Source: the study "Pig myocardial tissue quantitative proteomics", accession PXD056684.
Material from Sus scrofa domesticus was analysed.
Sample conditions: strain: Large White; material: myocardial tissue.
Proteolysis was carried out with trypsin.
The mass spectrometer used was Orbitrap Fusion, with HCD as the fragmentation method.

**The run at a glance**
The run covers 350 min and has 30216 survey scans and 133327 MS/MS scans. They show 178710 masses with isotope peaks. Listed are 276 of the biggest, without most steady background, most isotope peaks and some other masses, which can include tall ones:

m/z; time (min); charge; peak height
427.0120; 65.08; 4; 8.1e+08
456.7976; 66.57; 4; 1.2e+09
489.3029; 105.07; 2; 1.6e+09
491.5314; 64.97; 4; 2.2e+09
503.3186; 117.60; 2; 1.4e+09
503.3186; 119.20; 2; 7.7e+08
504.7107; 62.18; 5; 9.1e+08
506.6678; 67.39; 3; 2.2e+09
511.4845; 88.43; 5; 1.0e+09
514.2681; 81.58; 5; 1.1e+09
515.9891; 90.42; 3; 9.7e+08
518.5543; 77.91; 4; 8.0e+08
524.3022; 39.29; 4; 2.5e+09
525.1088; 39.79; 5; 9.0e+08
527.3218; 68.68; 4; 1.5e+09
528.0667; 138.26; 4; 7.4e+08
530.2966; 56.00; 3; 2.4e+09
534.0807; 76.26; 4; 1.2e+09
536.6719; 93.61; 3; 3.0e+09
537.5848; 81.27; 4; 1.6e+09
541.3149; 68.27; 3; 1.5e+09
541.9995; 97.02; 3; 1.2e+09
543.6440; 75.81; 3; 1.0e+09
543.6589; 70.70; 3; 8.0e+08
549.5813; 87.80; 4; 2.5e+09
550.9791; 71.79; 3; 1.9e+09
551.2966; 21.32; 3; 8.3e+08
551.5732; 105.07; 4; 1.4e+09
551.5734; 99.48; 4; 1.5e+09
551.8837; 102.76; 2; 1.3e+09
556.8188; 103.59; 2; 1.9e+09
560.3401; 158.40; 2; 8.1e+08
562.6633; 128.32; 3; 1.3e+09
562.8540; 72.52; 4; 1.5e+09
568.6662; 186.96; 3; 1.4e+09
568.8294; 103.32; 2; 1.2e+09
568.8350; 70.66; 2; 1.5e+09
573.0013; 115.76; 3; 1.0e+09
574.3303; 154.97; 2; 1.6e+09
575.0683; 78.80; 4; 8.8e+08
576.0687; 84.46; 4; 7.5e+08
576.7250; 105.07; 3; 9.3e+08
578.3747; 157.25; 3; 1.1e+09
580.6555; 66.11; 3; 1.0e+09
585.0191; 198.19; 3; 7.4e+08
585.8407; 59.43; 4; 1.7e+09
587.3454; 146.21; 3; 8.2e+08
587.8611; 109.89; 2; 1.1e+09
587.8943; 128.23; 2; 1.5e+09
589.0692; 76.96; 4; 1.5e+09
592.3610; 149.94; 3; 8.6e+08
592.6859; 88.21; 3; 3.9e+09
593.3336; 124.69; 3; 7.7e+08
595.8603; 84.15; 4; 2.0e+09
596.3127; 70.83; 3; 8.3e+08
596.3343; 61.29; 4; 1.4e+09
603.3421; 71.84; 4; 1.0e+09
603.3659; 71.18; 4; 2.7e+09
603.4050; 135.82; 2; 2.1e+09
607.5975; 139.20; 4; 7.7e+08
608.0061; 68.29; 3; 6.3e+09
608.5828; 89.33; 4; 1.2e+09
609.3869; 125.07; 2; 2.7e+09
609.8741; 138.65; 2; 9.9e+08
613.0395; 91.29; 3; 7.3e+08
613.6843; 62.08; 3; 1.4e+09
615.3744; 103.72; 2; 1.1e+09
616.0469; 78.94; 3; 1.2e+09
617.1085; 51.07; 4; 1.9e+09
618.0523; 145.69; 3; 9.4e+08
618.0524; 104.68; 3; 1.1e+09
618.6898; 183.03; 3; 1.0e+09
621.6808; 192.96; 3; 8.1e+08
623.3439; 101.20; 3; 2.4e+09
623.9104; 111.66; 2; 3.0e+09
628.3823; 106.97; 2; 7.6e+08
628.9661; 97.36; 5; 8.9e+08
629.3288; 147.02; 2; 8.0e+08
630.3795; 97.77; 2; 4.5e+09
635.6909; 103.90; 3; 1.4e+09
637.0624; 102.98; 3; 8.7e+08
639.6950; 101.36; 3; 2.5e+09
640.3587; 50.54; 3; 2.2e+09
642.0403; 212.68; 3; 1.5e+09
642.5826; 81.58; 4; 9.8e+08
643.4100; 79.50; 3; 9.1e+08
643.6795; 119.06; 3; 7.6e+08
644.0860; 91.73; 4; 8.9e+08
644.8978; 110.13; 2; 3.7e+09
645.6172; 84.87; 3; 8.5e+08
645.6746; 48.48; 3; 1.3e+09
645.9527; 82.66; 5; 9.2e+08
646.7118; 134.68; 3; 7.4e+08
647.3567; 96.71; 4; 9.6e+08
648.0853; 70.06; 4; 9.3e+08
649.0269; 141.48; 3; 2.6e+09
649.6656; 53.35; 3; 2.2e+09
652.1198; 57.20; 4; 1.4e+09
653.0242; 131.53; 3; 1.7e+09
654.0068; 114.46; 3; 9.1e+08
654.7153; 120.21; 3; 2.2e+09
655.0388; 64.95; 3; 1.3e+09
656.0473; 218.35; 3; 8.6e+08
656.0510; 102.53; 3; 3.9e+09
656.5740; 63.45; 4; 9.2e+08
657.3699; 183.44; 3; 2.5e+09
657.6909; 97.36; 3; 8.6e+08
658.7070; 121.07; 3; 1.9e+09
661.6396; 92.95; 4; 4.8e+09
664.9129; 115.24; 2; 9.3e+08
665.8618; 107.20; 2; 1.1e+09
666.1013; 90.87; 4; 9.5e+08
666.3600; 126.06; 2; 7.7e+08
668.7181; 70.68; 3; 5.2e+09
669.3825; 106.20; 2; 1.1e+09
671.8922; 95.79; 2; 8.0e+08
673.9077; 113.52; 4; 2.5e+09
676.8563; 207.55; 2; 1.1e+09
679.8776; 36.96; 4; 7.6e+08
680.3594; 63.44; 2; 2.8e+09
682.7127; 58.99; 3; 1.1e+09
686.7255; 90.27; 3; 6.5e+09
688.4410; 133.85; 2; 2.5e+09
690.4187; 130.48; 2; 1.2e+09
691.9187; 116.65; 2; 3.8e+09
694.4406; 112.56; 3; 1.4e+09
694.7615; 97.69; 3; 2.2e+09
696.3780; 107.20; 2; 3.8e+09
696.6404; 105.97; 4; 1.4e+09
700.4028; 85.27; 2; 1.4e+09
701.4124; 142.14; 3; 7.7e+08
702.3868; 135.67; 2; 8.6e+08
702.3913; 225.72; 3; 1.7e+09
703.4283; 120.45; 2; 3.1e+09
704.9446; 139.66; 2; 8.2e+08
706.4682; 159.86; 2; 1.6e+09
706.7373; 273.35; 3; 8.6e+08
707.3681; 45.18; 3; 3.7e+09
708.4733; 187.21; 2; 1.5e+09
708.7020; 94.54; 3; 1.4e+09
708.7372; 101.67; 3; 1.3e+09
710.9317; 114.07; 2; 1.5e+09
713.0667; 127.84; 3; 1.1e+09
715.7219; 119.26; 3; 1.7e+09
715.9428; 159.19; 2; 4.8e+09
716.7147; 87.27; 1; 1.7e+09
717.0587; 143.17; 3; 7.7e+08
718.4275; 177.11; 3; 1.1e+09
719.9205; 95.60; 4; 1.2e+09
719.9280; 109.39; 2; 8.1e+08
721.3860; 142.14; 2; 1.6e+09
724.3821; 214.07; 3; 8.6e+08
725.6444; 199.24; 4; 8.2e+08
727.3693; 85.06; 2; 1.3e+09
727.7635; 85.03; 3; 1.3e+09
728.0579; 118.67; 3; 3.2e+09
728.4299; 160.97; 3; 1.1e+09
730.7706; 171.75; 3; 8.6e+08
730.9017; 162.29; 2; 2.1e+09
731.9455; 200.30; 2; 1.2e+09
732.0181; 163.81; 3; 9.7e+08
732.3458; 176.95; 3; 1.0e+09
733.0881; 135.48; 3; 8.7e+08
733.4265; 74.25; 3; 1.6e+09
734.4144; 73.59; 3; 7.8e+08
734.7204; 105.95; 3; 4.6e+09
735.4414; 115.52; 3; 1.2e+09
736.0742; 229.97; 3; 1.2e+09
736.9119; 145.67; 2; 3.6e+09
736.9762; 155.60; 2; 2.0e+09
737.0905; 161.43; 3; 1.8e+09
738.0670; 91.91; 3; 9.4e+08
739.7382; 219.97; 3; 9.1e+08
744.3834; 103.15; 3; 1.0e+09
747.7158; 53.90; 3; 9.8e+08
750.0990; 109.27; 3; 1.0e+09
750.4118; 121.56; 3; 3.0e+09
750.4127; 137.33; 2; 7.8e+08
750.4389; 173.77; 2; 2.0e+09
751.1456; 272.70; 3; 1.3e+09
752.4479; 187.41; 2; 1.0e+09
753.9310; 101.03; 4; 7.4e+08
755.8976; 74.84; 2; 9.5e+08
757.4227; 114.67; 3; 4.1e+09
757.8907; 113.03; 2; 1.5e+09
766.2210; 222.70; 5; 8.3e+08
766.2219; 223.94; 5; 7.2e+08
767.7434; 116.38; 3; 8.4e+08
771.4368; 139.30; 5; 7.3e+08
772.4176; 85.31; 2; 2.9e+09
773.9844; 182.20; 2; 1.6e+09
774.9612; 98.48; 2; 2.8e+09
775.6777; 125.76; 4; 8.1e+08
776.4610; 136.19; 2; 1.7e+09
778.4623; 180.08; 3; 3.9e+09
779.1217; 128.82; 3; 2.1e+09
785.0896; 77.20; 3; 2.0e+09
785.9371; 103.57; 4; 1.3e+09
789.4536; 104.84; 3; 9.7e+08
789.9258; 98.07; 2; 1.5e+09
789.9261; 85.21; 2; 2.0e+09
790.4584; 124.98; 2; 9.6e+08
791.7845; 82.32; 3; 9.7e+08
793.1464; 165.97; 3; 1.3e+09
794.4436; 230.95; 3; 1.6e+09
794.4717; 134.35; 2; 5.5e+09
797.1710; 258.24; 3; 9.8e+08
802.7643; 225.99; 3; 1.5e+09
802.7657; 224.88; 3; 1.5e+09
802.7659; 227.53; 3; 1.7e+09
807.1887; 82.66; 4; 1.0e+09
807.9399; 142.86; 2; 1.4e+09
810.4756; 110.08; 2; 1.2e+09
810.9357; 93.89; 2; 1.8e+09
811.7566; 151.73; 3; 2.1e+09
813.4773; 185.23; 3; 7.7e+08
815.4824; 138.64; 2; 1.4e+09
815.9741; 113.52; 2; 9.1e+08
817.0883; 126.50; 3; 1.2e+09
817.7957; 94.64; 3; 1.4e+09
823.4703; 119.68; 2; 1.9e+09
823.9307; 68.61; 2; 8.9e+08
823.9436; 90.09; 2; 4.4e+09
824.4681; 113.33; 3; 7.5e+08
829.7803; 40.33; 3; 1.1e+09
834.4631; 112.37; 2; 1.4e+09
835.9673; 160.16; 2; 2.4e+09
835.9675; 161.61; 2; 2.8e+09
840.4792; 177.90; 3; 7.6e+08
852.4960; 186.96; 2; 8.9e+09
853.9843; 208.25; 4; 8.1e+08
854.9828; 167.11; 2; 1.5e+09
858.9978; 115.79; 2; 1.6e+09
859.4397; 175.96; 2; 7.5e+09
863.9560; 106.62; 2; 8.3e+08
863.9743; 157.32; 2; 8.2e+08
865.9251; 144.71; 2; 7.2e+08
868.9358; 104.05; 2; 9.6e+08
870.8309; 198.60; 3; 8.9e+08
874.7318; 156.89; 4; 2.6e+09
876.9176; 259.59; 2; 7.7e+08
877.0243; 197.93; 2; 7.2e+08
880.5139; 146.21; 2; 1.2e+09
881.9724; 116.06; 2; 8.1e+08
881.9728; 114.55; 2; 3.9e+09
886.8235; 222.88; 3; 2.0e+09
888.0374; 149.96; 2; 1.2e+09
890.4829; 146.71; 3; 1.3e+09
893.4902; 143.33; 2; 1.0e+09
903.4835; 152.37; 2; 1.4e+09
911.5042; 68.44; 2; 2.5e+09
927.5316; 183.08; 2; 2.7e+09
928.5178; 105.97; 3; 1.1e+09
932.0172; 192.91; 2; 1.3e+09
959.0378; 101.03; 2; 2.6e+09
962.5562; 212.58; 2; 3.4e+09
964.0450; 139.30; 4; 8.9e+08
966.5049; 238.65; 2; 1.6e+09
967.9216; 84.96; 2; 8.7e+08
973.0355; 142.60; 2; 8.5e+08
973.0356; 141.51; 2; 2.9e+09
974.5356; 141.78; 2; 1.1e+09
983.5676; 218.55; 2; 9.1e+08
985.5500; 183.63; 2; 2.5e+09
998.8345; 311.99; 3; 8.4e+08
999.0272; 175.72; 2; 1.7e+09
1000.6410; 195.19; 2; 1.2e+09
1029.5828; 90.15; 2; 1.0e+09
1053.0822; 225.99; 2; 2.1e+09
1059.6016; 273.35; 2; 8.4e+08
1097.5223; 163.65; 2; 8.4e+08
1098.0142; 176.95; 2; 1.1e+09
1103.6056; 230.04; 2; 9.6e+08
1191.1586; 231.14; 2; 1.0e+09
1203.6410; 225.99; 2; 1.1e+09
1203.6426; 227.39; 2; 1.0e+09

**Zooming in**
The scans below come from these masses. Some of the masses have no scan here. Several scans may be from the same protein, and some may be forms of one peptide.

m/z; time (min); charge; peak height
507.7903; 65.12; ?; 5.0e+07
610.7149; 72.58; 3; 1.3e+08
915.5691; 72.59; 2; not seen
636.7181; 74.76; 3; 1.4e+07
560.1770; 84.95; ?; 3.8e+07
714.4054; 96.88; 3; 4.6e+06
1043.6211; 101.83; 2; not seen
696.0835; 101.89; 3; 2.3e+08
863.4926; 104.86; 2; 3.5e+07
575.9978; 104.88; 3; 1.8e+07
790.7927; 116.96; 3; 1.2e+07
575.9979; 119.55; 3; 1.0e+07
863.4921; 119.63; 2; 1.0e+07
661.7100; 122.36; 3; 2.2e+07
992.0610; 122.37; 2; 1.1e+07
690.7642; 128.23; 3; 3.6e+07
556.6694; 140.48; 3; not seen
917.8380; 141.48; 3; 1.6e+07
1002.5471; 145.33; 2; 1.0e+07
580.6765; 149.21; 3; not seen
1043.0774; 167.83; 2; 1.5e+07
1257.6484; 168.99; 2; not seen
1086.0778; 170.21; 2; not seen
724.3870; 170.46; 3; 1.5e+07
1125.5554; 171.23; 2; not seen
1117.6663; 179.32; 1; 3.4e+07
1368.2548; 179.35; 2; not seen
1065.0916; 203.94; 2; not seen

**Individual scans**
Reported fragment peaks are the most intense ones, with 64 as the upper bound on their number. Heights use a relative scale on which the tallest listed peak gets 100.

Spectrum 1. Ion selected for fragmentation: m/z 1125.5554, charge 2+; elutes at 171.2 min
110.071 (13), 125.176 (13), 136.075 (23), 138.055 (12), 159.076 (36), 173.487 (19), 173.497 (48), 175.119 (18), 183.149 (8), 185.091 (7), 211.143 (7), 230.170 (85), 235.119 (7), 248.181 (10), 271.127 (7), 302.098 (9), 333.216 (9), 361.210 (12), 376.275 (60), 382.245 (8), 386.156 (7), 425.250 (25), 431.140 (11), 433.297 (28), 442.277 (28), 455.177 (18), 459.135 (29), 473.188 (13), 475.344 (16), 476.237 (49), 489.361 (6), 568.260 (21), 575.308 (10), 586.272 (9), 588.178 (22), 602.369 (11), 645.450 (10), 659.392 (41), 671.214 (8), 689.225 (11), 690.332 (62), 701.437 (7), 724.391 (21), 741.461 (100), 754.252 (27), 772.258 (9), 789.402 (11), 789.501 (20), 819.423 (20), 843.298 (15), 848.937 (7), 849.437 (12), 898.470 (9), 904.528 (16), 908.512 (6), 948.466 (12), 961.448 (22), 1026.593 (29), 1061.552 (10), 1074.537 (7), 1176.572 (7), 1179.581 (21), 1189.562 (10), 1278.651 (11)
First choice: (+229.16)-MDVDVGDIDIEC(+57.02)PEGK(+229.16)
ID confidence: 99%
Source protein: AHNAK nucleoprotein (AHNAK, A0ABB5UP96)
Assigned peaks:
y1 376.28
y2 433.30
y4 659.39
y5 819.42
y6 948.47
y7 1061.55
y8 1176.57
b1 361.21
b2 476.24
b3 575.31
b4 690.33
b5 789.40
b7 961.45
b8 1074.54
b9 1189.56
a1 333.22
tag ion 230.17

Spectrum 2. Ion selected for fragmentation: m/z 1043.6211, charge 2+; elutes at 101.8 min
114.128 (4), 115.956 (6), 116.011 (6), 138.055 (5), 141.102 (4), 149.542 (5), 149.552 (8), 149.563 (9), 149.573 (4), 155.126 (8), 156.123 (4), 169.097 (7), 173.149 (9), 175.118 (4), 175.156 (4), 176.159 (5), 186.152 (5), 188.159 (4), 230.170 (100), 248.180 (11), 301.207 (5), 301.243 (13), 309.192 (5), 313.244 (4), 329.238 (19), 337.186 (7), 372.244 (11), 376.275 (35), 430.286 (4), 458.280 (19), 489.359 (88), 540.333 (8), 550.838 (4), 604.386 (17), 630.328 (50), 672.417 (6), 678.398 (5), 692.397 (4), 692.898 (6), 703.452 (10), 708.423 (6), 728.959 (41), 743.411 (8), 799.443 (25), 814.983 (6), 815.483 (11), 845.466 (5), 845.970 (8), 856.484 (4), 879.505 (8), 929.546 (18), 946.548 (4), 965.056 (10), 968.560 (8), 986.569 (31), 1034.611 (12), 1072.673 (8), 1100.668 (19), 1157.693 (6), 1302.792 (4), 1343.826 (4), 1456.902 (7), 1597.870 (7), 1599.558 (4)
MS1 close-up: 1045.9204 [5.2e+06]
First choice: (+229.16)-VEGDLK(+229.16)GPEVDIK(+229.16)
ID confidence: 50%
Also possible: (+229.16)-VEGDLK(+229.16)GPEVDLK(+229.16) [50%]
These differ only by I and L, which have the same mass.
Source protein: AHNAK nucleoprotein (AHNAK, A0ABB5UP96)
Assigned peaks, assuming the first:
y1 376.28
y2 489.36
y3 604.39
y4 703.45
y6 929.55
y7 986.57
y8 1343.83
y8(2+) 672.42
y9 1456.90
y9(2+) 728.96
y11(2+) 814.98
y12(2+) 879.51
b1 329.24
b2 458.28
b4 630.33
b5 743.41
b6 1100.67
b6(2+) 550.84
b7 1157.69
b9(2+) 692.40
b11 1597.87
b11(2+) 799.44
y7-18 968.56
a1 301.24
a2 430.29
a6 1072.67
precursor-18(2+) 1034.61
tag ion 230.17
b9(2+) isotope 692.90
y11(2+) isotope 815.48

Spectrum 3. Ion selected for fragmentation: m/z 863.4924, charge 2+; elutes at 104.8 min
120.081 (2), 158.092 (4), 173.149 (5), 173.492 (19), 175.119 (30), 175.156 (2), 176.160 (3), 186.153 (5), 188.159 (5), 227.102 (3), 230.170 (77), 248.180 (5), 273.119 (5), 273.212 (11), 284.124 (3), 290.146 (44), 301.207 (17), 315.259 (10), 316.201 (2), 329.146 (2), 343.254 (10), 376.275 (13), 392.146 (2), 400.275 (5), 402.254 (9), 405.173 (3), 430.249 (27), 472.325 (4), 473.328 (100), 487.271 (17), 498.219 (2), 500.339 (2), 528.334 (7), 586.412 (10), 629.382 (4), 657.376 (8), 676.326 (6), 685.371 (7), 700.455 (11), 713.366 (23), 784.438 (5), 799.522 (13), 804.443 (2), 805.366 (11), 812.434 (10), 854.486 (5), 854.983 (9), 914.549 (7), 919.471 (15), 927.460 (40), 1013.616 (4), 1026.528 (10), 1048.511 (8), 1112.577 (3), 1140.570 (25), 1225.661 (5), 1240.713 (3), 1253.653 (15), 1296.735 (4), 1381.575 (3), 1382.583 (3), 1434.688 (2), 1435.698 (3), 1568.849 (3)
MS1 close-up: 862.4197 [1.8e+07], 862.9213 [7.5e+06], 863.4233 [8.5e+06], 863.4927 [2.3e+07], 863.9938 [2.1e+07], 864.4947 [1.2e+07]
First choice: (+229.16)-AEGPEVDVNLPK(+229.16)
ID confidence: 99%
Source protein: AHNAK nucleoprotein (AHNAK, A0ABB5UP96)
Assigned peaks:
y1 376.28
y2 473.33
y3 586.41
y4 700.46
y5 799.52
y6 914.55
y7 1013.62
y10 1296.74
b1 301.21
b2 430.25
b3 487.27
b5 713.37
b6 812.43
b7 927.46
b8 1026.53
b9 1140.57
b10 1253.65
a1 273.21
a2 402.25
a5 685.37
a6 784.44
a9 1112.58
a10 1225.66
precursor-18(2+) 854.49
precursor-17(2+) 854.98
internal PE 227.10
internal EGP 284.12
internal DVN 329.15
tag ion 230.17
Probable second peptide in the scan: (+229.16)-LGQEFDEVTADDR (2+, m/z 862.42): y1 175.12, y2 290.15, b2 400.28, y3 405.17, b3 528.33, b4 657.38, y6 676.33, b5 804.44, y7 805.37, b6 919.47, b7 1048.51, b11 1434.69

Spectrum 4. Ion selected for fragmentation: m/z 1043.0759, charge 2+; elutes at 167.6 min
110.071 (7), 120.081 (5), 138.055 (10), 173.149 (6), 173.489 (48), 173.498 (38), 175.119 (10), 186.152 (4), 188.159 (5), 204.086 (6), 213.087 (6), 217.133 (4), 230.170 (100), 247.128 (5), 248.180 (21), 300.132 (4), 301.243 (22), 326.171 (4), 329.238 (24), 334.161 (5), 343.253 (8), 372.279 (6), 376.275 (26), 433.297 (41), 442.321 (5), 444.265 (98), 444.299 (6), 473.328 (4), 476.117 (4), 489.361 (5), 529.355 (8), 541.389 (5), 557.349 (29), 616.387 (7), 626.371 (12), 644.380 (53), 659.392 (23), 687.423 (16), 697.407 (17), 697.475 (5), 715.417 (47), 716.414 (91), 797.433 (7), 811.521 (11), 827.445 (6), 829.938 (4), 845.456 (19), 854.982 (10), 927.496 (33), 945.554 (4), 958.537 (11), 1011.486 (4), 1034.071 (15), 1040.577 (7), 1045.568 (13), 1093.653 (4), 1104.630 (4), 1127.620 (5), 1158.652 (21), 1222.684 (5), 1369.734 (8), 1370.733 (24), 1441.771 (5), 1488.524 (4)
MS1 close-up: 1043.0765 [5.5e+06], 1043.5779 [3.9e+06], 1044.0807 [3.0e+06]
First choice: (+229.16)-VDISAPDLSLEGPEGK(+229.16)
ID confidence: 99%
Source protein: AHNAK nucleoprotein (AHNAK, A0ABB5UP96)
Assigned peaks:
y1 376.28
y2 433.30
y4 659.39
y5 716.41
y6 845.46
y7 958.54
y8 1045.57
y9 1158.65
y11 1370.73
y12 1441.77
b1 329.24
b2 444.27
b3 557.35
b4 644.38
b5 715.42
b7 927.50
b8 1040.58
b9 1127.62
b11 1369.73
y6-18 827.45
b4-18 626.37
b5-18 697.41
b10-18 1222.68
a1 301.24
a3 529.36
a4 616.39
a5 687.42
precursor-18(2+) 1034.07
internal PD 213.09
internal PDL 326.17
tag ion 230.17

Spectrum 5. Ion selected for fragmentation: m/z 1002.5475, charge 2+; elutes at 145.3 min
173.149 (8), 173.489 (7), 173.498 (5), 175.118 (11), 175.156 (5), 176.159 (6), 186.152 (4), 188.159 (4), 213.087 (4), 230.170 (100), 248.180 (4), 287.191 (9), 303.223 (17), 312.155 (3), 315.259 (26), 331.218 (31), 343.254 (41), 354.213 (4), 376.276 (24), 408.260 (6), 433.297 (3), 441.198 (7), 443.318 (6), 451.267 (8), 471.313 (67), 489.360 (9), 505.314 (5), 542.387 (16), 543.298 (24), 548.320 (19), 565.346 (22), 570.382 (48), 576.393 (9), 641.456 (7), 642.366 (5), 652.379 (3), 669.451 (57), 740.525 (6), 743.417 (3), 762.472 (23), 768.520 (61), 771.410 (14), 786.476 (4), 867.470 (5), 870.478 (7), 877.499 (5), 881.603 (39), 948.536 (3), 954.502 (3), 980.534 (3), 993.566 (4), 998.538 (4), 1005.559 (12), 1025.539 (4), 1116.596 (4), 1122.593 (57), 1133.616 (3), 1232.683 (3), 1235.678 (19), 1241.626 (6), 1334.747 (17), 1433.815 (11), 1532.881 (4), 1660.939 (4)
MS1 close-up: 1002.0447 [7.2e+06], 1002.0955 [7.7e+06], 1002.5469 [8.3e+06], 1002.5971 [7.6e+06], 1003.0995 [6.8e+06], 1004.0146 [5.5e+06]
First choice: (+229.16)-TPDVEVQGADWSLK(+229.16) selected as M+1
ID confidence: 99%
Source protein: AHNAK nucleoprotein (AHNAK, A0ABB5UP96)
Assigned peaks:
y1 376.28
y2 489.36
y3 576.39
y4 762.47
y5 877.50
y6 948.54
y7 1005.56
y8 1133.62
y9 1232.68
b1 331.22
b3 543.30
b4 642.37
b5 771.41
b6 870.48
b7 998.54
b10 1241.63
y8-17 1116.60
b7-18 980.53
a1 303.22
a5 743.42
internal PDV 312.16
internal PDVE 441.20
tag ion 230.17

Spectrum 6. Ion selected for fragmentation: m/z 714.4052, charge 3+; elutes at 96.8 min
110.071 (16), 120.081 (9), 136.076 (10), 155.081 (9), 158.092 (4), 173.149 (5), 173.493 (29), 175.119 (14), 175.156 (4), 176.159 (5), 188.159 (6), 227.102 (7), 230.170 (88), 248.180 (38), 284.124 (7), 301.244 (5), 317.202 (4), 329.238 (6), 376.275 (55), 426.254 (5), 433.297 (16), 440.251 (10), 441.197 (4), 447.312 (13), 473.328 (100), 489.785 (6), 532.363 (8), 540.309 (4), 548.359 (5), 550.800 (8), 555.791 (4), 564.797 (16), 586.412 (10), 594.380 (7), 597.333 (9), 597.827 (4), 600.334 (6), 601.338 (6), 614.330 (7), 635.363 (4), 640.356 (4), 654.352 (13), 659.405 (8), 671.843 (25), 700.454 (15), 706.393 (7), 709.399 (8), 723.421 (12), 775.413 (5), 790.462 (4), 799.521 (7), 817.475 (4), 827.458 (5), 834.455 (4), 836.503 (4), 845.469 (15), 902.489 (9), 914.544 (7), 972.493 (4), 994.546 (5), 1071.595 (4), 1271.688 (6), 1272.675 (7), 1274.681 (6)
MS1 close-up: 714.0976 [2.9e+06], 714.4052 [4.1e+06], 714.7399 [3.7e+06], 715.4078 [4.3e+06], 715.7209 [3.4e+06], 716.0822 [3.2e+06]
First choice: PGFK(+229.16)GEGPEVDVNLPK(+229.16)
ID confidence: 99%
Source protein: AHNAK nucleoprotein (AHNAK, A0ABB5UP96)
Assigned peaks:
y1 376.28
y2 473.33
y3 586.41
y4 700.45
y5 799.52
y6 914.54
b2 155.08
b4 659.41
b6 845.47
b7 902.49
b9(2+) 564.80
b10(2+) 614.33
b11(2+) 671.84
y10-17(2+) 640.36
b6-18 827.46
b9-18(2+) 555.79
a6 817.48
internal PE 227.10
internal EGP 284.12
internal PEVD 441.20
imm(F) 120.08
tag ion 230.17

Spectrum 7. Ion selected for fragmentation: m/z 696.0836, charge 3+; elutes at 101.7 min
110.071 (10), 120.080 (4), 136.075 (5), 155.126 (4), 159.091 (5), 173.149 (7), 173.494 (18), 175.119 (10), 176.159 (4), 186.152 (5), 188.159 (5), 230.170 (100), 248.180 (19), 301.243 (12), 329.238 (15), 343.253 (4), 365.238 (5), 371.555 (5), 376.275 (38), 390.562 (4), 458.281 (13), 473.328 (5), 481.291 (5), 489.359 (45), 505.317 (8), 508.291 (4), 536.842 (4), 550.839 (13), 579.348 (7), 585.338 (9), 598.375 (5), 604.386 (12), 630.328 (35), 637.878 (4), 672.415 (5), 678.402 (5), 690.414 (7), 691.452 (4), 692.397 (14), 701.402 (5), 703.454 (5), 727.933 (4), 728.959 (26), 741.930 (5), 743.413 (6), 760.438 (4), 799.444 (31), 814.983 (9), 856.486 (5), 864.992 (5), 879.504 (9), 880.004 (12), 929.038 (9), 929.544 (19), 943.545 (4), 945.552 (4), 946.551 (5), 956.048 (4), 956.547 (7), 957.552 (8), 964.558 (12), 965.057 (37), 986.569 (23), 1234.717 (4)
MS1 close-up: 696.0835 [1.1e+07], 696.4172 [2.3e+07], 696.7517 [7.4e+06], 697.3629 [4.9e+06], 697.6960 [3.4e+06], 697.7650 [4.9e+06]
First choice: (+229.16)-VEGDLK(+229.16)GPEVDIK(+229.16)
ID confidence: 50%
Also possible: (+229.16)-VEGDLK(+229.16)GPEVDLK(+229.16) [50%]
These differ only by I and L, which have the same mass.
Source protein: AHNAK nucleoprotein (AHNAK, A0ABB5UP96)
Assigned peaks, assuming the first:
y1 376.28
y2 489.36
y3 604.39
y4 703.45
y6 929.54
y7 986.57
y8(2+) 672.42
y9(2+) 728.96
y11(2+) 814.98
y12(2+) 879.50
b1 329.24
b2 458.28
b4 630.33
b5 743.41
b6(2+) 550.84
b7(2+) 579.35
b9(2+) 692.40
b10(2+) 741.93
b11(2+) 799.44
a1 301.24
precursor-17(3+) 690.41
tag ion 230.17
y12(2+) isotope 880.00

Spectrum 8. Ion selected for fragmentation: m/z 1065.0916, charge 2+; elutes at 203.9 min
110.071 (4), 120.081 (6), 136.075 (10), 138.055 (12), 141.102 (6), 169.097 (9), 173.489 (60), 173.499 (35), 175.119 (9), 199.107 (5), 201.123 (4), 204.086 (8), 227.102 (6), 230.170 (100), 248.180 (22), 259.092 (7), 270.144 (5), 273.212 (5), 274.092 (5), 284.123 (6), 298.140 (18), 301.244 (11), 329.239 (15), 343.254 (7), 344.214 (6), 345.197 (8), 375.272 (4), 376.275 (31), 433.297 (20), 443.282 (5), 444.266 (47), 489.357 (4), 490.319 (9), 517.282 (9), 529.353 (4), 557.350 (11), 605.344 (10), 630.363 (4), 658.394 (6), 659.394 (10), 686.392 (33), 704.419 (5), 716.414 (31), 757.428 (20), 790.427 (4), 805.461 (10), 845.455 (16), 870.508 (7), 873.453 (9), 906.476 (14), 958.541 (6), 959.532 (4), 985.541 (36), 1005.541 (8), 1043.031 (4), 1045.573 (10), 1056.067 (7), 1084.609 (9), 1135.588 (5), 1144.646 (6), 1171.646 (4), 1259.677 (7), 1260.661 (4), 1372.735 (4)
First choice: (+229.16)-VDIEALDVSLEGPEGK(+229.16)
ID confidence: 99%
Source protein: AHNAK nucleoprotein (AHNAK, A0ABB5UP96)
Assigned peaks:
y1 376.28
y2 433.30
y4 659.39
y5 716.41
y6 845.46
y7 958.54
y8 1045.57
y9 1144.65
y10 1259.68
b1 329.24
b2 444.27
b3 557.35
b4 686.39
b5 757.43
b6 870.51
b7 985.54
b8 1084.61
b9 1171.65
a1 301.24
a3 529.35
a4 658.39
internal PE-28 199.11
internal SL 201.12
internal PE 227.10
internal EGP 284.12
tag ion 230.17
Probable second peptide in the scan: (+229.16)-LIDDYGVEEEPAELPEGTSLTVDNK(+229.16) (3+, m/z 1064.55): y2 490.32, y3 605.34, y4 704.42, y5 805.46, b6 906.48, b7 1005.54

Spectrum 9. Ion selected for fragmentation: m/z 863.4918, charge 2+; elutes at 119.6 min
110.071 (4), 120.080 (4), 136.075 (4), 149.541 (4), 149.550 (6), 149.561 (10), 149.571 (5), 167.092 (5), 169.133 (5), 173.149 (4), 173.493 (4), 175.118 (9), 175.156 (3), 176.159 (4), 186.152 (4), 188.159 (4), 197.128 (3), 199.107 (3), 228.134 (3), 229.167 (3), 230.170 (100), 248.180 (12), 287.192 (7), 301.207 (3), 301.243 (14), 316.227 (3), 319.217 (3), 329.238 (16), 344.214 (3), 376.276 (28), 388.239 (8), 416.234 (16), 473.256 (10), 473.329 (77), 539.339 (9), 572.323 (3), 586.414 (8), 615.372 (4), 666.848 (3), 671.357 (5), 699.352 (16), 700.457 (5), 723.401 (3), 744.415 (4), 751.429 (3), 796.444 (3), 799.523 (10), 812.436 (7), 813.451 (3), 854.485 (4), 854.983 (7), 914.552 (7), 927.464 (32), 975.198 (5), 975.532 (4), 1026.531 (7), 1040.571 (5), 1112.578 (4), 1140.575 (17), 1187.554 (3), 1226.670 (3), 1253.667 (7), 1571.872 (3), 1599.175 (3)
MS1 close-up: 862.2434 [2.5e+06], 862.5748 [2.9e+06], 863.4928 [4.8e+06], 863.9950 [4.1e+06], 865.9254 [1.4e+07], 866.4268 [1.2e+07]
First choice: (+229.16)-GEGPELDVNLPK(+229.16)
ID confidence: 99%
Source protein: AHNAK nucleoprotein (AHNAK, A0ABB5UP96)
Assigned peaks:
y1 376.28
y2 473.33
y3 586.41
y4 700.46
y5 799.52
y6 914.55
b1 287.19
b2 416.23
b3 473.26
b5 699.35
b6 812.44
b7 927.46
b8 1026.53
b9 1140.58
b10 1253.67
a2 388.24
a5 671.36
a9 1112.58
precursor-18(2+) 854.49
precursor-17(2+) 854.98
internal NL 228.13
tag ion 230.17

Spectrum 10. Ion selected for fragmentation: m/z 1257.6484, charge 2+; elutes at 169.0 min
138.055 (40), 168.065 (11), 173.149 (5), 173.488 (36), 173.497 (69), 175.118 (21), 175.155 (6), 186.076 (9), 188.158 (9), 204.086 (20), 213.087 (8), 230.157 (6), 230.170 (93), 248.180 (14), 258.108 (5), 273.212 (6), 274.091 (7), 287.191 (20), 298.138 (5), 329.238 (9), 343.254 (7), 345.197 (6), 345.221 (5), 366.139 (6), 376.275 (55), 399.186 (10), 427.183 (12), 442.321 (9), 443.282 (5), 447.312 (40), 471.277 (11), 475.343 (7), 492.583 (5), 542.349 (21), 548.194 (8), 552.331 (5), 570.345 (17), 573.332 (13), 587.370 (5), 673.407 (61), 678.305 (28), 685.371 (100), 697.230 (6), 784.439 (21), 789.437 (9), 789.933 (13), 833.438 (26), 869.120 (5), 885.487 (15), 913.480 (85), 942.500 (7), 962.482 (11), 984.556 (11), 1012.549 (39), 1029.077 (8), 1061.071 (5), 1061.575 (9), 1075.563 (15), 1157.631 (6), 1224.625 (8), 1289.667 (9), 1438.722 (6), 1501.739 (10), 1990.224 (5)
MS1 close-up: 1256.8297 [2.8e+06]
First choice: (+229.16)-GPSVDVEVPDVDLEC(+57.02)PEAK(+229.16) selected as M+1
ID confidence: 99%
Source protein: AHNAK nucleoprotein (AHNAK, A0ABB5UP96)
Assigned peaks:
y1 376.28
y2 447.31
y4 673.41
y5 833.44
y6 962.48
y7 1075.56
y9 1289.67
y11 1501.74
b1 287.19
b3 471.28
b4 570.35
b5 685.37
b6 784.44
b7 913.48
b8 1012.55
b10 1224.63
b12 1438.72
b4-18 552.33
a3 443.28
a4 542.35
a7 885.49
a8 984.56
internal PD 213.09
internal PEA 298.14
internal PSVD 399.19
internal PDVD 427.18
tag ion 230.17

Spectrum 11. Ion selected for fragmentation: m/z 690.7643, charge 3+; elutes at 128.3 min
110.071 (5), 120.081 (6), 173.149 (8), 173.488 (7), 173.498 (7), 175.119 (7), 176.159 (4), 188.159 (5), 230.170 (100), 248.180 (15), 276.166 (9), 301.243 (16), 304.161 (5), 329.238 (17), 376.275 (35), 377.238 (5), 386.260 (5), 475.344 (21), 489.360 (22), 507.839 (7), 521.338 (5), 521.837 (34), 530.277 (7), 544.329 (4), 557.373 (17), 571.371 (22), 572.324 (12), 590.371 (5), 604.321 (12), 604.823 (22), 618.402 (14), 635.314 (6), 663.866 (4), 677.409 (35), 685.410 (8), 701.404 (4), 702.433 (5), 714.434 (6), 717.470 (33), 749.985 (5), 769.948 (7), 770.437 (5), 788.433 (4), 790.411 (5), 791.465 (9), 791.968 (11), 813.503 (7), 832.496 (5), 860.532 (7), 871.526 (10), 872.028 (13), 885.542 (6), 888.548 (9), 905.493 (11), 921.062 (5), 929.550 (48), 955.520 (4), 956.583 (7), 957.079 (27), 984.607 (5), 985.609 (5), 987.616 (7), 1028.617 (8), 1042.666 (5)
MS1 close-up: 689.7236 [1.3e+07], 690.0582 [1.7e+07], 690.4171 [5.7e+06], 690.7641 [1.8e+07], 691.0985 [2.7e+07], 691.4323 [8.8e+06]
First choice: (+229.16)-VGGEIK(+229.16)VPDVELK(+229.16)
ID confidence: 99%
Source protein: AHNAK nucleoprotein (AHNAK, A0ABB5UP96)
Assigned peaks:
y1 376.28
y2 489.36
y3 618.40
y4 717.47
y5 832.50
y6 929.55
y7 1028.62
y9(2+) 749.99
y12(2+) 871.53
b1 329.24
b2 386.26
b4 572.32
b5 685.41
b6 1042.67
b6(2+) 521.84
b7(2+) 571.37
b9(2+) 677.41
b11(2+) 791.47
a1 301.24
a4 544.33
tag ion 230.17
b11(2+) isotope 791.97
y12(2+) isotope 872.03

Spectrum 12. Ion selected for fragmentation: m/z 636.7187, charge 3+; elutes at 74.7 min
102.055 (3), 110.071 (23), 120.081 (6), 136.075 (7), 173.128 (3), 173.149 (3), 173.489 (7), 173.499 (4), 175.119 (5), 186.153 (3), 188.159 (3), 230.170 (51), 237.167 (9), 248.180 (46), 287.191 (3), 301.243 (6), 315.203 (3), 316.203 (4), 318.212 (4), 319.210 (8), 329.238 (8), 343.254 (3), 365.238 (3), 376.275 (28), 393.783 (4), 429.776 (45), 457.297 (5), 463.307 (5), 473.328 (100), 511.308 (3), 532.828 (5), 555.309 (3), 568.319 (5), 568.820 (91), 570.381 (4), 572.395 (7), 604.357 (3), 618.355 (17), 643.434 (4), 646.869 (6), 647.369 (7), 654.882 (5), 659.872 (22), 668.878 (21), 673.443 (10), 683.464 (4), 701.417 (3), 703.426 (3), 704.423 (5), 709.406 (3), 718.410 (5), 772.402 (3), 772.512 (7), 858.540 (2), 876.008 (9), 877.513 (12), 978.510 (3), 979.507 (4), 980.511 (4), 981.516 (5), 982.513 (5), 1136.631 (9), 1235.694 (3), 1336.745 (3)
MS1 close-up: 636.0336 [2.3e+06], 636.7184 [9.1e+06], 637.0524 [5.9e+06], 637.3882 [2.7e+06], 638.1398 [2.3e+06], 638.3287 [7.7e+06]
First choice: (+229.16)-VK(+229.16)GDYDVTVPK(+229.16)
ID confidence: 99%
Source protein: AHNAK nucleoprotein (AHNAK, A0ABB5UP96)
Assigned peaks:
y1 376.28
y2 473.33
y2(2+) 237.17
y3 572.40
y4 673.44
y5 772.51
b1 329.24
b4 858.54
b4(2+) 429.78
b5(2+) 511.31
b6 1136.63
b6(2+) 568.82
b7 1235.69
b7(2+) 618.36
b8 1336.75
b8(2+) 668.88
b9(2+) 718.41
b8-18(2+) 659.87
b9-18(2+) 709.41
a1 301.24
imm(Y) 136.08
tag ion 230.17

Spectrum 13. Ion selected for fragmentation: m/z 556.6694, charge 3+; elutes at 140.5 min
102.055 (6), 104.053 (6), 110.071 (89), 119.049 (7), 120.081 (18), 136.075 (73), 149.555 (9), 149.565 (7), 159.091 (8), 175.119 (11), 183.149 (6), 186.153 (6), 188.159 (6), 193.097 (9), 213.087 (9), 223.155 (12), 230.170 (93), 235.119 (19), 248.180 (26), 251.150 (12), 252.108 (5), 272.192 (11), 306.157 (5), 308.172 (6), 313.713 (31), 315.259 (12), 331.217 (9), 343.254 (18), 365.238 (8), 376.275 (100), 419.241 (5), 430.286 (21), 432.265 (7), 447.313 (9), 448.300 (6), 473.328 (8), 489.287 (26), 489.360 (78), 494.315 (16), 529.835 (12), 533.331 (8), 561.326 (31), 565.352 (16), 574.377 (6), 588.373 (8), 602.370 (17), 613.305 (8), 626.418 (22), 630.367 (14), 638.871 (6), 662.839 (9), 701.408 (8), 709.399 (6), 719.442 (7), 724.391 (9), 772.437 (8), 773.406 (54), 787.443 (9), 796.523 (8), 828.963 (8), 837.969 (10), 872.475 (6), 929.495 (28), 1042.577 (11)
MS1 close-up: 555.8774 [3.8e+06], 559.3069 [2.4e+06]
First choice: (+229.16)-ISMPDVGLHLK(+229.16)
ID confidence: 99%
Source protein: AHNAK nucleoprotein (AHNAK, A0ABB5UP96)
Assigned peaks:
y1 376.28
y2 489.36
y3 626.42
y3(2+) 313.71
y5 796.52
y6(2+) 448.30
b1 343.25
b2 430.29
b3 561.33
b5 773.41
b6 872.48
b7 929.50
b8 1042.58
a1 315.26
a3 533.33
internal PD 213.09
internal LH-28 223.16
internal LH 251.15
internal GLH 308.17
imm(M) 104.05
imm(H) 110.07
tag ion 230.17

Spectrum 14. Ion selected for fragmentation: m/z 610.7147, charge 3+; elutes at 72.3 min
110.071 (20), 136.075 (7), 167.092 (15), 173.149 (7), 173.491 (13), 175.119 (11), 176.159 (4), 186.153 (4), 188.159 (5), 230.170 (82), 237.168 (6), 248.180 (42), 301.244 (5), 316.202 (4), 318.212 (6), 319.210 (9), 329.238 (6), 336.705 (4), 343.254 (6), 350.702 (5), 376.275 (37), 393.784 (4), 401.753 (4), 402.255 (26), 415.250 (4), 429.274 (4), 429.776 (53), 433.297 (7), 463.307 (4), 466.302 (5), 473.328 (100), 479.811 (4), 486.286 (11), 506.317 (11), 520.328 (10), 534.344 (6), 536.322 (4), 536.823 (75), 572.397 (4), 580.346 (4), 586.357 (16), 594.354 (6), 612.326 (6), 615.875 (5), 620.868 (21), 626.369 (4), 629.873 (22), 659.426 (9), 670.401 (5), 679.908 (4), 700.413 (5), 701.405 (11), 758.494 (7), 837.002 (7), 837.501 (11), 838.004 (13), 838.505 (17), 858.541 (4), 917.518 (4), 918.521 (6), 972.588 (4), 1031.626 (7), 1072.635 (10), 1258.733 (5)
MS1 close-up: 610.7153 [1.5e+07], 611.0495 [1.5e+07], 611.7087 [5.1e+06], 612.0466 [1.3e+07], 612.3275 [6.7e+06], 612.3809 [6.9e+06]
First choice: (+229.16)-VK(+229.16)GDVDVSVPK(+229.16)
ID confidence: 99%
Source protein: AHNAK nucleoprotein (AHNAK, A0ABB5UP96)
Assigned peaks:
y1 376.28
y2 473.33
y2(2+) 237.17
y3 572.40
y4 659.43
y5 758.49
y7 972.59
b1 329.24
b4 858.54
b4(2+) 429.78
b6 1072.64
b6(2+) 536.82
b7(2+) 586.36
b8 1258.73
b8(2+) 629.87
b8-18(2+) 620.87
b9-18(2+) 670.40
a1 301.24
tag ion 230.17

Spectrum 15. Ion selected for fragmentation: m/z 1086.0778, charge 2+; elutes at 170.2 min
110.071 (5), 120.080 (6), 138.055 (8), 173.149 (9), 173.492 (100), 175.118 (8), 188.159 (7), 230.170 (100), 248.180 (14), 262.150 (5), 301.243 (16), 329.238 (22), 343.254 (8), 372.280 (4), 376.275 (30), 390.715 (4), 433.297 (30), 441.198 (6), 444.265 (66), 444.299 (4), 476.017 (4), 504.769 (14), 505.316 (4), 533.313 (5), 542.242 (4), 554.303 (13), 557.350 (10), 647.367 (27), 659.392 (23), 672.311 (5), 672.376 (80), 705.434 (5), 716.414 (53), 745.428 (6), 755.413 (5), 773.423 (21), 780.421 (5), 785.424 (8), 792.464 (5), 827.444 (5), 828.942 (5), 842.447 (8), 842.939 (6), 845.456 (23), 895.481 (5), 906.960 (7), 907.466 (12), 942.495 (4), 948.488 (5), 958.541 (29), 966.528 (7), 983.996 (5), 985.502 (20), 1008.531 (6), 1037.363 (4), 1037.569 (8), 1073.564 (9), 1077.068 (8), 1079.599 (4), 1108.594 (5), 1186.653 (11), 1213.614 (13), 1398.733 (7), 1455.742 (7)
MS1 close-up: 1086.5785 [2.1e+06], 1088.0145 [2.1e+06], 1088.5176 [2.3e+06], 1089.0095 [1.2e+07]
First choice: (+229.16)-VDIDTPDLDIEGPEGK(+229.16)
ID confidence: 99%
Source protein: AHNAK nucleoprotein (AHNAK, A0ABB5UP96)
Assigned peaks:
y1 376.28
y2 433.30
y4 659.39
y5 716.41
y6 845.46
y7 958.54
y8 1073.56
y9 1186.65
y11 1398.73
b1 329.24
b2 444.27
b3 557.35
b4 672.38
b5 773.42
b7 985.50
b9 1213.61
b11 1455.74
y6-18 827.44
b5-18 755.41
a1 301.24
a5 745.43
precursor-18(2+) 1077.07
internal PDLD 441.20
tag ion 230.17

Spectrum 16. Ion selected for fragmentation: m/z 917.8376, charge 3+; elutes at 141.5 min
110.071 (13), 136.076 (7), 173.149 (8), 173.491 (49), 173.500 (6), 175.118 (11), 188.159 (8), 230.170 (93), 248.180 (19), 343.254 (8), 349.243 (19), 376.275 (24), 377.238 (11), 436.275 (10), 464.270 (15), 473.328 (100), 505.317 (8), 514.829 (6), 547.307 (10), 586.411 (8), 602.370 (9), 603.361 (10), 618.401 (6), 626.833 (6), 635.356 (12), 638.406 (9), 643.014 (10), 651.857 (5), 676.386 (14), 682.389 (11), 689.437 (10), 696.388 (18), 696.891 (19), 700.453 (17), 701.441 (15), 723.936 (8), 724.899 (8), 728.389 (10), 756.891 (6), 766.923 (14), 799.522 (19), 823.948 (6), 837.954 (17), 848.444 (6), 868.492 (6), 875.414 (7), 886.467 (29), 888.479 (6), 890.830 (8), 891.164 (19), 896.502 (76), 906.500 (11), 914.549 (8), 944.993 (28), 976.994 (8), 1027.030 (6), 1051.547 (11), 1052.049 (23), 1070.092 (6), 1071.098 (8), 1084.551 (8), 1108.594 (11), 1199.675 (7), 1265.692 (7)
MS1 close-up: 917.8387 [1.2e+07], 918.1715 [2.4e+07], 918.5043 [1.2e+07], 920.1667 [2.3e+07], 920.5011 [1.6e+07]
Against scan 6, the neutral mass is about 610.30 Da heavier. The peaks in common include that scan's y1, y2, y3, y4, y5 and y6. Shifted by that mass, divided by the ion's charge: that scan's b11(2+) to 976.99 (b14(2+) here).
First choice: (+229.16)-FSM(+15.99)PGFK(+229.16)GEGPEVDVNLPK(+229.16)
ID confidence: 99%
Source protein: AHNAK nucleoprotein (AHNAK, A0ABB5UP96)
Assigned peaks:
y1 376.28
y2 473.33
y3 586.41
y4 700.45
y5 799.52
y6 914.55
y16(2+) 1071.10
b1 377.24
b2 464.27
b7(2+) 635.36
b9(2+) 728.39
b10(2+) 756.89
b14(2+) 976.99
b3-64 547.31
b6-64 848.44
a1 349.24
a2 436.28
precursor-64(3+) 896.50
tag ion 230.17

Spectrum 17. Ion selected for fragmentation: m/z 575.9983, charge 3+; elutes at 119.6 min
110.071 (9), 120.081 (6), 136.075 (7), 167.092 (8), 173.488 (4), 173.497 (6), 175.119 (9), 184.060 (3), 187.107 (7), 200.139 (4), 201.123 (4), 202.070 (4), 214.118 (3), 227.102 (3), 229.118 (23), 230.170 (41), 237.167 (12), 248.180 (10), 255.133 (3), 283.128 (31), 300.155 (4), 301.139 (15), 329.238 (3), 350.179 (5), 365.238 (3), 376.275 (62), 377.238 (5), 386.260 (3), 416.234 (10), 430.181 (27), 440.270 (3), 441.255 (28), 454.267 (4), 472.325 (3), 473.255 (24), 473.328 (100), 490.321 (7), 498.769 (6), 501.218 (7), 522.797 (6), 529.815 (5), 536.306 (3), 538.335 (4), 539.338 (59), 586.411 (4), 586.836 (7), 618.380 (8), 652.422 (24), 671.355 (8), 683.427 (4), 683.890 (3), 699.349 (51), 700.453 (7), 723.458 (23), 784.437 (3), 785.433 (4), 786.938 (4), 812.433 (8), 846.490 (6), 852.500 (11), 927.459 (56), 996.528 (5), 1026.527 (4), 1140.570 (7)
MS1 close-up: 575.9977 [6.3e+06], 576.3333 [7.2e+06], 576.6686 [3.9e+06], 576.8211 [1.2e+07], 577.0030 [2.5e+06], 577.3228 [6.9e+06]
Same neutral mass as scan 9, in a different charge state and at about the same time. Recurring here: that scan's b6, b7, b8, b9, y1, y2, y3 and y4.
First choice: (+229.16)-GEGPELDVNLPK(+229.16)
ID confidence: 99%
Source protein: AHNAK nucleoprotein (AHNAK, A0ABB5UP96)
Assigned peaks:
y1 376.28
y2 473.33
y2(2+) 237.17
y3 586.41
y4 700.45
b2 416.23
b3 473.26
b5 699.35
b6 812.43
b7 927.46
b8 1026.53
b9 1140.57
y4-17 683.43
a5 671.36
a6 784.44
internal LD-28 201.12
internal VN 214.12
internal PE 227.10
internal LD 229.12
tag ion 230.17

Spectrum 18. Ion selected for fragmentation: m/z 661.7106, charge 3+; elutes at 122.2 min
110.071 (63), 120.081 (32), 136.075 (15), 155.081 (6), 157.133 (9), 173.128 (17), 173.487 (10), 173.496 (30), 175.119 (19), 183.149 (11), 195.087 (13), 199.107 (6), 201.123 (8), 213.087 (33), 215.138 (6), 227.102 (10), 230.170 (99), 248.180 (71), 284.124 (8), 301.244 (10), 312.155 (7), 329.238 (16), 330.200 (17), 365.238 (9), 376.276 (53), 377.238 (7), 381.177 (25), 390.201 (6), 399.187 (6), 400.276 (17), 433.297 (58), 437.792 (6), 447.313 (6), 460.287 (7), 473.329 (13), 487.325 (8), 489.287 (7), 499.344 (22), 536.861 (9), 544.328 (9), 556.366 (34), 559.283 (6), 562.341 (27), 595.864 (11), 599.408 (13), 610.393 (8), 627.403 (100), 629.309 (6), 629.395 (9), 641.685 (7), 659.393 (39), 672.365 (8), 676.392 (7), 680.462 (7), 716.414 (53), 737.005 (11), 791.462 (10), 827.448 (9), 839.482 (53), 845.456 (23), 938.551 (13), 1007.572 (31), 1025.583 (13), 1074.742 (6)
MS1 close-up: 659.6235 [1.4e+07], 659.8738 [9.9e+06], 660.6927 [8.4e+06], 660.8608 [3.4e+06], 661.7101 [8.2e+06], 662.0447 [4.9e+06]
First choice: (+229.16)-VAVGAPDVSIEGPEGK(+229.16)
ID confidence: 99%
Source protein: AHNAK nucleoprotein (AHNAK, A0ABB5UP96)
Assigned peaks:
y1 376.28
y2 433.30
y3 562.34
y4 659.39
y4(2+) 330.20
y5 716.41
y6 845.46
b1 329.24
b2 400.28
b3 499.34
b4 556.37
b5 627.40
b7 839.48
b8 938.55
b9 1025.58
y3-18 544.33
y6-18 827.45
b9-18 1007.57
a1 301.24
a5 599.41
internal GP 155.08
internal SI-28 173.13
internal PE-28 199.11
internal SI 201.12
internal PD 213.09
internal PE 227.10
internal APD 284.12
internal PDV 312.16
internal PDVS 399.19
tag ion 230.17

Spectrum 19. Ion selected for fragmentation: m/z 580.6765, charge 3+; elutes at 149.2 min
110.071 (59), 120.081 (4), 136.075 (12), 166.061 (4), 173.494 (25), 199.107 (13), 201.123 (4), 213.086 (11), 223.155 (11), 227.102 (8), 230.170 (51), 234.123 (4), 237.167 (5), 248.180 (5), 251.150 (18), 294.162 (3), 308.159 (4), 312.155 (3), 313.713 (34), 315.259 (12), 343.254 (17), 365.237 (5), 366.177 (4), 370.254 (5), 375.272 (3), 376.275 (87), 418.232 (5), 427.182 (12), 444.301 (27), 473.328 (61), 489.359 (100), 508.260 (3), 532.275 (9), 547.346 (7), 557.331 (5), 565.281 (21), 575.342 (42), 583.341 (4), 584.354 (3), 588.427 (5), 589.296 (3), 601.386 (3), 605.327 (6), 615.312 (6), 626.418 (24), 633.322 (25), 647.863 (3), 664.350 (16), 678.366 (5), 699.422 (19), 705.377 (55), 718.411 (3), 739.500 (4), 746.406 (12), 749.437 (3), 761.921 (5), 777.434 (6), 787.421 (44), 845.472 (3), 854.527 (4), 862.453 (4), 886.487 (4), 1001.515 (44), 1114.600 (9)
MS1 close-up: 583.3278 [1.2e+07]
First choice: (+229.16)-ITMPDVDLHLK(+229.16)
ID confidence: 99%
Source protein: AHNAK nucleoprotein (AHNAK, A0ABB5UP96)
Assigned peaks:
y1 376.28
y2 489.36
y3 626.42
y3(2+) 313.71
y4 739.50
y4(2+) 370.25
y5 854.53
y8(2+) 583.34
b1 343.25
b2 444.30
b3 575.34
b5 787.42
b6 886.49
b7 1001.52
b8 1114.60
b3-18 557.33
a1 315.26
a3 547.35
internal PD 213.09
internal LH-28 223.16
internal LH 251.15
internal PDV 312.16
internal DLH 366.18
internal PDVD 427.18
imm(H) 110.07
tag ion 230.17

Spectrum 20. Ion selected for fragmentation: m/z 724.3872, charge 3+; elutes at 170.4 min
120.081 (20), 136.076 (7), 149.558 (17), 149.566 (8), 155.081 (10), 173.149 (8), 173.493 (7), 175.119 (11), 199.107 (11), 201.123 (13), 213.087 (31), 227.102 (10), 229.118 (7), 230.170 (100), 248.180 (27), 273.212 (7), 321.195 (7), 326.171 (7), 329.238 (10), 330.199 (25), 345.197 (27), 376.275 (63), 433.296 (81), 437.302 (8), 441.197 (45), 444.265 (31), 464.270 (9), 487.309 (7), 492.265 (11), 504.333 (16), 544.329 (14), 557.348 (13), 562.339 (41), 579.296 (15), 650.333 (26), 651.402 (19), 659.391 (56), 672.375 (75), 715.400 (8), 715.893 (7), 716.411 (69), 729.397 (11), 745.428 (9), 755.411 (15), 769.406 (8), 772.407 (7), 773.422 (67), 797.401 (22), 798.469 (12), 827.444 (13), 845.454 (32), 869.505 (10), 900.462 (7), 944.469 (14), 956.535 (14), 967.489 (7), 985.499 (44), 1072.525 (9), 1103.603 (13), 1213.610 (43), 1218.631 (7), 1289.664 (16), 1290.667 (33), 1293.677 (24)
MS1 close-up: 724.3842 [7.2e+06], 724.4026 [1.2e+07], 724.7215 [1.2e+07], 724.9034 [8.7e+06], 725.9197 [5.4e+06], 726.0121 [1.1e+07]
The same neutral mass as scan 15, at another charge and at about the same time. The peaks in common include that scan's b5, b7, b9, y1, y2, y4, y5 and y6.
First choice: (+229.16)-VDIDTPDLDIEGPEGK(+229.16)
ID confidence: 99%
Source protein: AHNAK nucleoprotein (AHNAK, A0ABB5UP96)
Assigned peaks:
y1 376.28
y2 433.30
y3 562.34
y4 659.39
y4(2+) 330.20
y5 716.41
y6 845.45
b1 329.24
b2 444.27
b3 557.35
b4 672.38
b5 773.42
b7 985.50
b9 1213.61
y3-18 544.33
y4-18(2+) 321.20
y6-18 827.44
b5-18 755.41
b7-18 967.49
a5 745.43
internal GP 155.08
internal TP 199.11
internal DI-28 201.12
internal PD 213.09
internal PE 227.10
internal DI 229.12
internal PDL 326.17
internal PDLD 441.20
tag ion 230.17

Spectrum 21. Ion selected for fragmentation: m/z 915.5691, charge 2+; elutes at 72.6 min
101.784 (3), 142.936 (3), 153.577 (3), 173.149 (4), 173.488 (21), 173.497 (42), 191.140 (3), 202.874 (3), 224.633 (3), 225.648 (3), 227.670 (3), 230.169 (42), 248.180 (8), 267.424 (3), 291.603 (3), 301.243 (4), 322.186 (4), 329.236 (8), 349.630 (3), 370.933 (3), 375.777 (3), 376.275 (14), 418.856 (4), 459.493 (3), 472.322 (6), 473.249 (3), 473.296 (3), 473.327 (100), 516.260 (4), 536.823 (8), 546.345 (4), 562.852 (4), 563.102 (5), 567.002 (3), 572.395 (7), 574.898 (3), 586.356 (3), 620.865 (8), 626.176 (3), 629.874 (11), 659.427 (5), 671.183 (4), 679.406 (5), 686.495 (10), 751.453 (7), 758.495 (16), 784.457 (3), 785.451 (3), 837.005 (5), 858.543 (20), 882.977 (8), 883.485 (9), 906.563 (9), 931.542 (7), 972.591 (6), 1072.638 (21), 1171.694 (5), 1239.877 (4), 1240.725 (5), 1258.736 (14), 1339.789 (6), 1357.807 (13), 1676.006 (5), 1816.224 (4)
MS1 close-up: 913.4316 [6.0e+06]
The same neutral mass as scan 14, in a different charge state and at about the same time. The peaks in common include scan 14's b8, b8(2+), y1, y2, y3, y4, y5 and y7.
First choice: (+229.16)-VK(+229.16)GDVDVSVPK(+229.16)
ID confidence: 99%
Source protein: AHNAK nucleoprotein (AHNAK, A0ABB5UP96)
Assigned peaks:
y1 376.28
y2 473.33
y3 572.40
y4 659.43
y5 758.50
y7 972.59
y10(2+) 751.45
b1 329.24
b2 686.50
b4 858.54
b6 1072.64
b6(2+) 536.82
b7(2+) 586.36
b8 1258.74
b8(2+) 629.87
b9 1357.81
b9(2+) 679.41
b8-18 1240.73
b8-18(2+) 620.87
b9-18 1339.79
a1 301.24
precursor-18(2+) 906.56
tag ion 230.17

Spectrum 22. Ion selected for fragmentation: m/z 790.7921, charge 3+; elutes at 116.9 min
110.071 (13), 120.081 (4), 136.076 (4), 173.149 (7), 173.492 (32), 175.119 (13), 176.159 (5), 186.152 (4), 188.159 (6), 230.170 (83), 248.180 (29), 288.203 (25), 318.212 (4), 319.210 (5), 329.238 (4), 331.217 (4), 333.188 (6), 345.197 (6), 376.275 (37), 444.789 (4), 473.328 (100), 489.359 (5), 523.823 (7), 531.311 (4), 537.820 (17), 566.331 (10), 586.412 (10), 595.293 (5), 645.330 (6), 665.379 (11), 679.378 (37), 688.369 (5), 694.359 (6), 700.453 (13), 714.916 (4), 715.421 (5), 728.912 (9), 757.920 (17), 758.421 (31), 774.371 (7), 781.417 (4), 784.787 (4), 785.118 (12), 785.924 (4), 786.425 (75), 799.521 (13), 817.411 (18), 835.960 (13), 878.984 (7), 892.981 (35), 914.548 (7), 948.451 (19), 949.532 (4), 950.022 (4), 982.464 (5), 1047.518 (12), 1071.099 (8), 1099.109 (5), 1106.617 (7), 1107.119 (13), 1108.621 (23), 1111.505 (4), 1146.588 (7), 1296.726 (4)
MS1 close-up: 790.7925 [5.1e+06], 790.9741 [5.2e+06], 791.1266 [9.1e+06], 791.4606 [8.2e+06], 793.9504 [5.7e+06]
Relative to scan 6, this peptide measures about 229.16 Da heavier. Shared peaks include that scan's y1, y2, y3, y4, y5 and y6. Moved by the same mass, divided by the ion's charge: scan 6's b9(2+) to 679.38, b10(2+) to 728.91, b11(2+) to 786.43.
First choice: (+229.16)-PGFK(+229.16)GEGPEVDVNLPK(+229.16)
ID confidence: 99%
Source protein: AHNAK nucleoprotein (AHNAK, A0ABB5UP96)
Assigned peaks:
y1 376.28
y2 473.33
y3 586.41
y4 700.45
y5 799.52
y6 914.55
y10 1296.73
b3 531.31
b4(2+) 444.79
b6(2+) 537.82
b7(2+) 566.33
b9(2+) 679.38
b10(2+) 728.91
b11(2+) 786.43
b12(2+) 835.96
b13(2+) 892.98
precursor-18(3+) 784.79
precursor-17(3+) 785.12
imm(F) 120.08
tag ion 230.17

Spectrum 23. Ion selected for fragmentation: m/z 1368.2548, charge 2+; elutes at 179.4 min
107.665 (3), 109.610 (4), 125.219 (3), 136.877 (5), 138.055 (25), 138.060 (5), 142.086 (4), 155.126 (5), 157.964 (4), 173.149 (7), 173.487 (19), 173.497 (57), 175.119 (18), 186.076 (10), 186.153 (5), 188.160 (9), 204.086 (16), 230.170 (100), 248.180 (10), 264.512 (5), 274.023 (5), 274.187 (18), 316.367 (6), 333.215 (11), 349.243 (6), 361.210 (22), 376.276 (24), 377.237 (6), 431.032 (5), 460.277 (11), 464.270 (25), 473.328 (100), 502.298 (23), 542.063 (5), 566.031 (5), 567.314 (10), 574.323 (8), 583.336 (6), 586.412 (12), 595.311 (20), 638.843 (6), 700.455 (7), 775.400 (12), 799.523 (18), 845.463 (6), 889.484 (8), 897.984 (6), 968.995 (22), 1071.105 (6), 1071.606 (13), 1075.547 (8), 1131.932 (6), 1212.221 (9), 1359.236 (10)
Against scan 16, this peptide measures about 16.00 Da lighter. Recurring here: scan 16's b1, b2, y1, y2, y3, y4, y5 and y16(2+). Shifted by that mass, divided by the ion's charge: scan 16's b14(2+) to 969.00.
First choice: (+229.16)-FSMPGFK(+229.16)GEGPEVDVNLPK(+229.16)
ID confidence: 90%
Source protein: AHNAK nucleoprotein (AHNAK, A0ABB5UP96)
Assigned peaks:
y1 376.28
y2 473.33
y3 586.41
y4 700.46
y5 799.52
y16(2+) 1071.11
b1 377.24
b2 464.27
b3 595.31
b14(2+) 969.00
b16(2+) 1075.55
a1 349.24
a3 567.31
tag ion 230.17
y16(2+) isotope 1071.61

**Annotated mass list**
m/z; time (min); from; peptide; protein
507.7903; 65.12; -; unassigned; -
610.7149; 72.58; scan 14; (+229.16)-VK(+229.16)GDVDVSVPK(+229.16); AHNAK
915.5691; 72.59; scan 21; (+229.16)-VK(+229.16)GDVDVSVPK(+229.16); AHNAK
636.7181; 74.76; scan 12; (+229.16)-VK(+229.16)GDYDVTVPK(+229.16); AHNAK
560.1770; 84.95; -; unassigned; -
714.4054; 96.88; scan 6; PGFK(+229.16)GEGPEVDVNLPK(+229.16); AHNAK
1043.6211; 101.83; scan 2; (+229.16)-VEGDLK(+229.16)GPEVDIK(+229.16) (I or L uncertain); AHNAK
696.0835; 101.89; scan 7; (+229.16)-VEGDLK(+229.16)GPEVDIK(+229.16) (I or L uncertain); AHNAK
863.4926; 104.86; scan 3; (+229.16)-AEGPEVDVNLPK(+229.16); AHNAK
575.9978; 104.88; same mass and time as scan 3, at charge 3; (+229.16)-AEGPEVDVNLPK(+229.16); AHNAK
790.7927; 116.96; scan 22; (+229.16)-PGFK(+229.16)GEGPEVDVNLPK(+229.16); AHNAK
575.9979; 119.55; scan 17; (+229.16)-GEGPELDVNLPK(+229.16); AHNAK
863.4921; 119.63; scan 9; (+229.16)-GEGPELDVNLPK(+229.16); AHNAK
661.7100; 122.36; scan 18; (+229.16)-VAVGAPDVSIEGPEGK(+229.16); AHNAK
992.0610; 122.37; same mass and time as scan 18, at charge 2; (+229.16)-VAVGAPDVSIEGPEGK(+229.16); AHNAK
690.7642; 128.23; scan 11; (+229.16)-VGGEIK(+229.16)VPDVELK(+229.16); AHNAK
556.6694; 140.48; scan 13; (+229.16)-ISMPDVGLHLK(+229.16); AHNAK
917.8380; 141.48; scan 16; (+229.16)-FSM(+15.99)PGFK(+229.16)GEGPEVDVNLPK(+229.16); AHNAK
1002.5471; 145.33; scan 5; (+229.16)-TPDVEVQGADWSLK(+229.16) selected as M+1; AHNAK
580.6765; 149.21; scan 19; (+229.16)-ITMPDVDLHLK(+229.16); AHNAK
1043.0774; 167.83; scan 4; (+229.16)-VDISAPDLSLEGPEGK(+229.16); AHNAK
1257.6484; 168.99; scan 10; (+229.16)-GPSVDVEVPDVDLEC(+57.02)PEAK(+229.16) selected as M+1; AHNAK
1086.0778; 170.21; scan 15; (+229.16)-VDIDTPDLDIEGPEGK(+229.16); AHNAK
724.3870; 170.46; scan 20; (+229.16)-VDIDTPDLDIEGPEGK(+229.16); AHNAK
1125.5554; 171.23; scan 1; (+229.16)-MDVDVGDIDIEC(+57.02)PEGK(+229.16); AHNAK
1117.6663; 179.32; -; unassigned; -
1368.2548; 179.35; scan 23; (+229.16)-FSMPGFK(+229.16)GEGPEVDVNLPK(+229.16); AHNAK
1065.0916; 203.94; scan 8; (+229.16)-VDIEALDVSLEGPEGK(+229.16); AHNAK

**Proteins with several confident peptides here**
- Scans 1, 2, 3, 4, 5, 6, 7, 8, 9, 10, 11, 12, 13, 14, 15, 16, 17, 18, 19, 20, 21, 22 and 23: 17 peptides of AHNAK nucleoprotein (AHNAK, A0ABB5UP96). These scans cover residues 784-799, 817-827, 842-854, 884-902, 1012-1023, 1033-1048, 1111-1124, 1161-1176, 1208-1218, 1396-1407, 1475-1487, 1578-1588, 1592-1602, 1747-1762, 2131-2146 and 2269-2287 of its 6127 residues.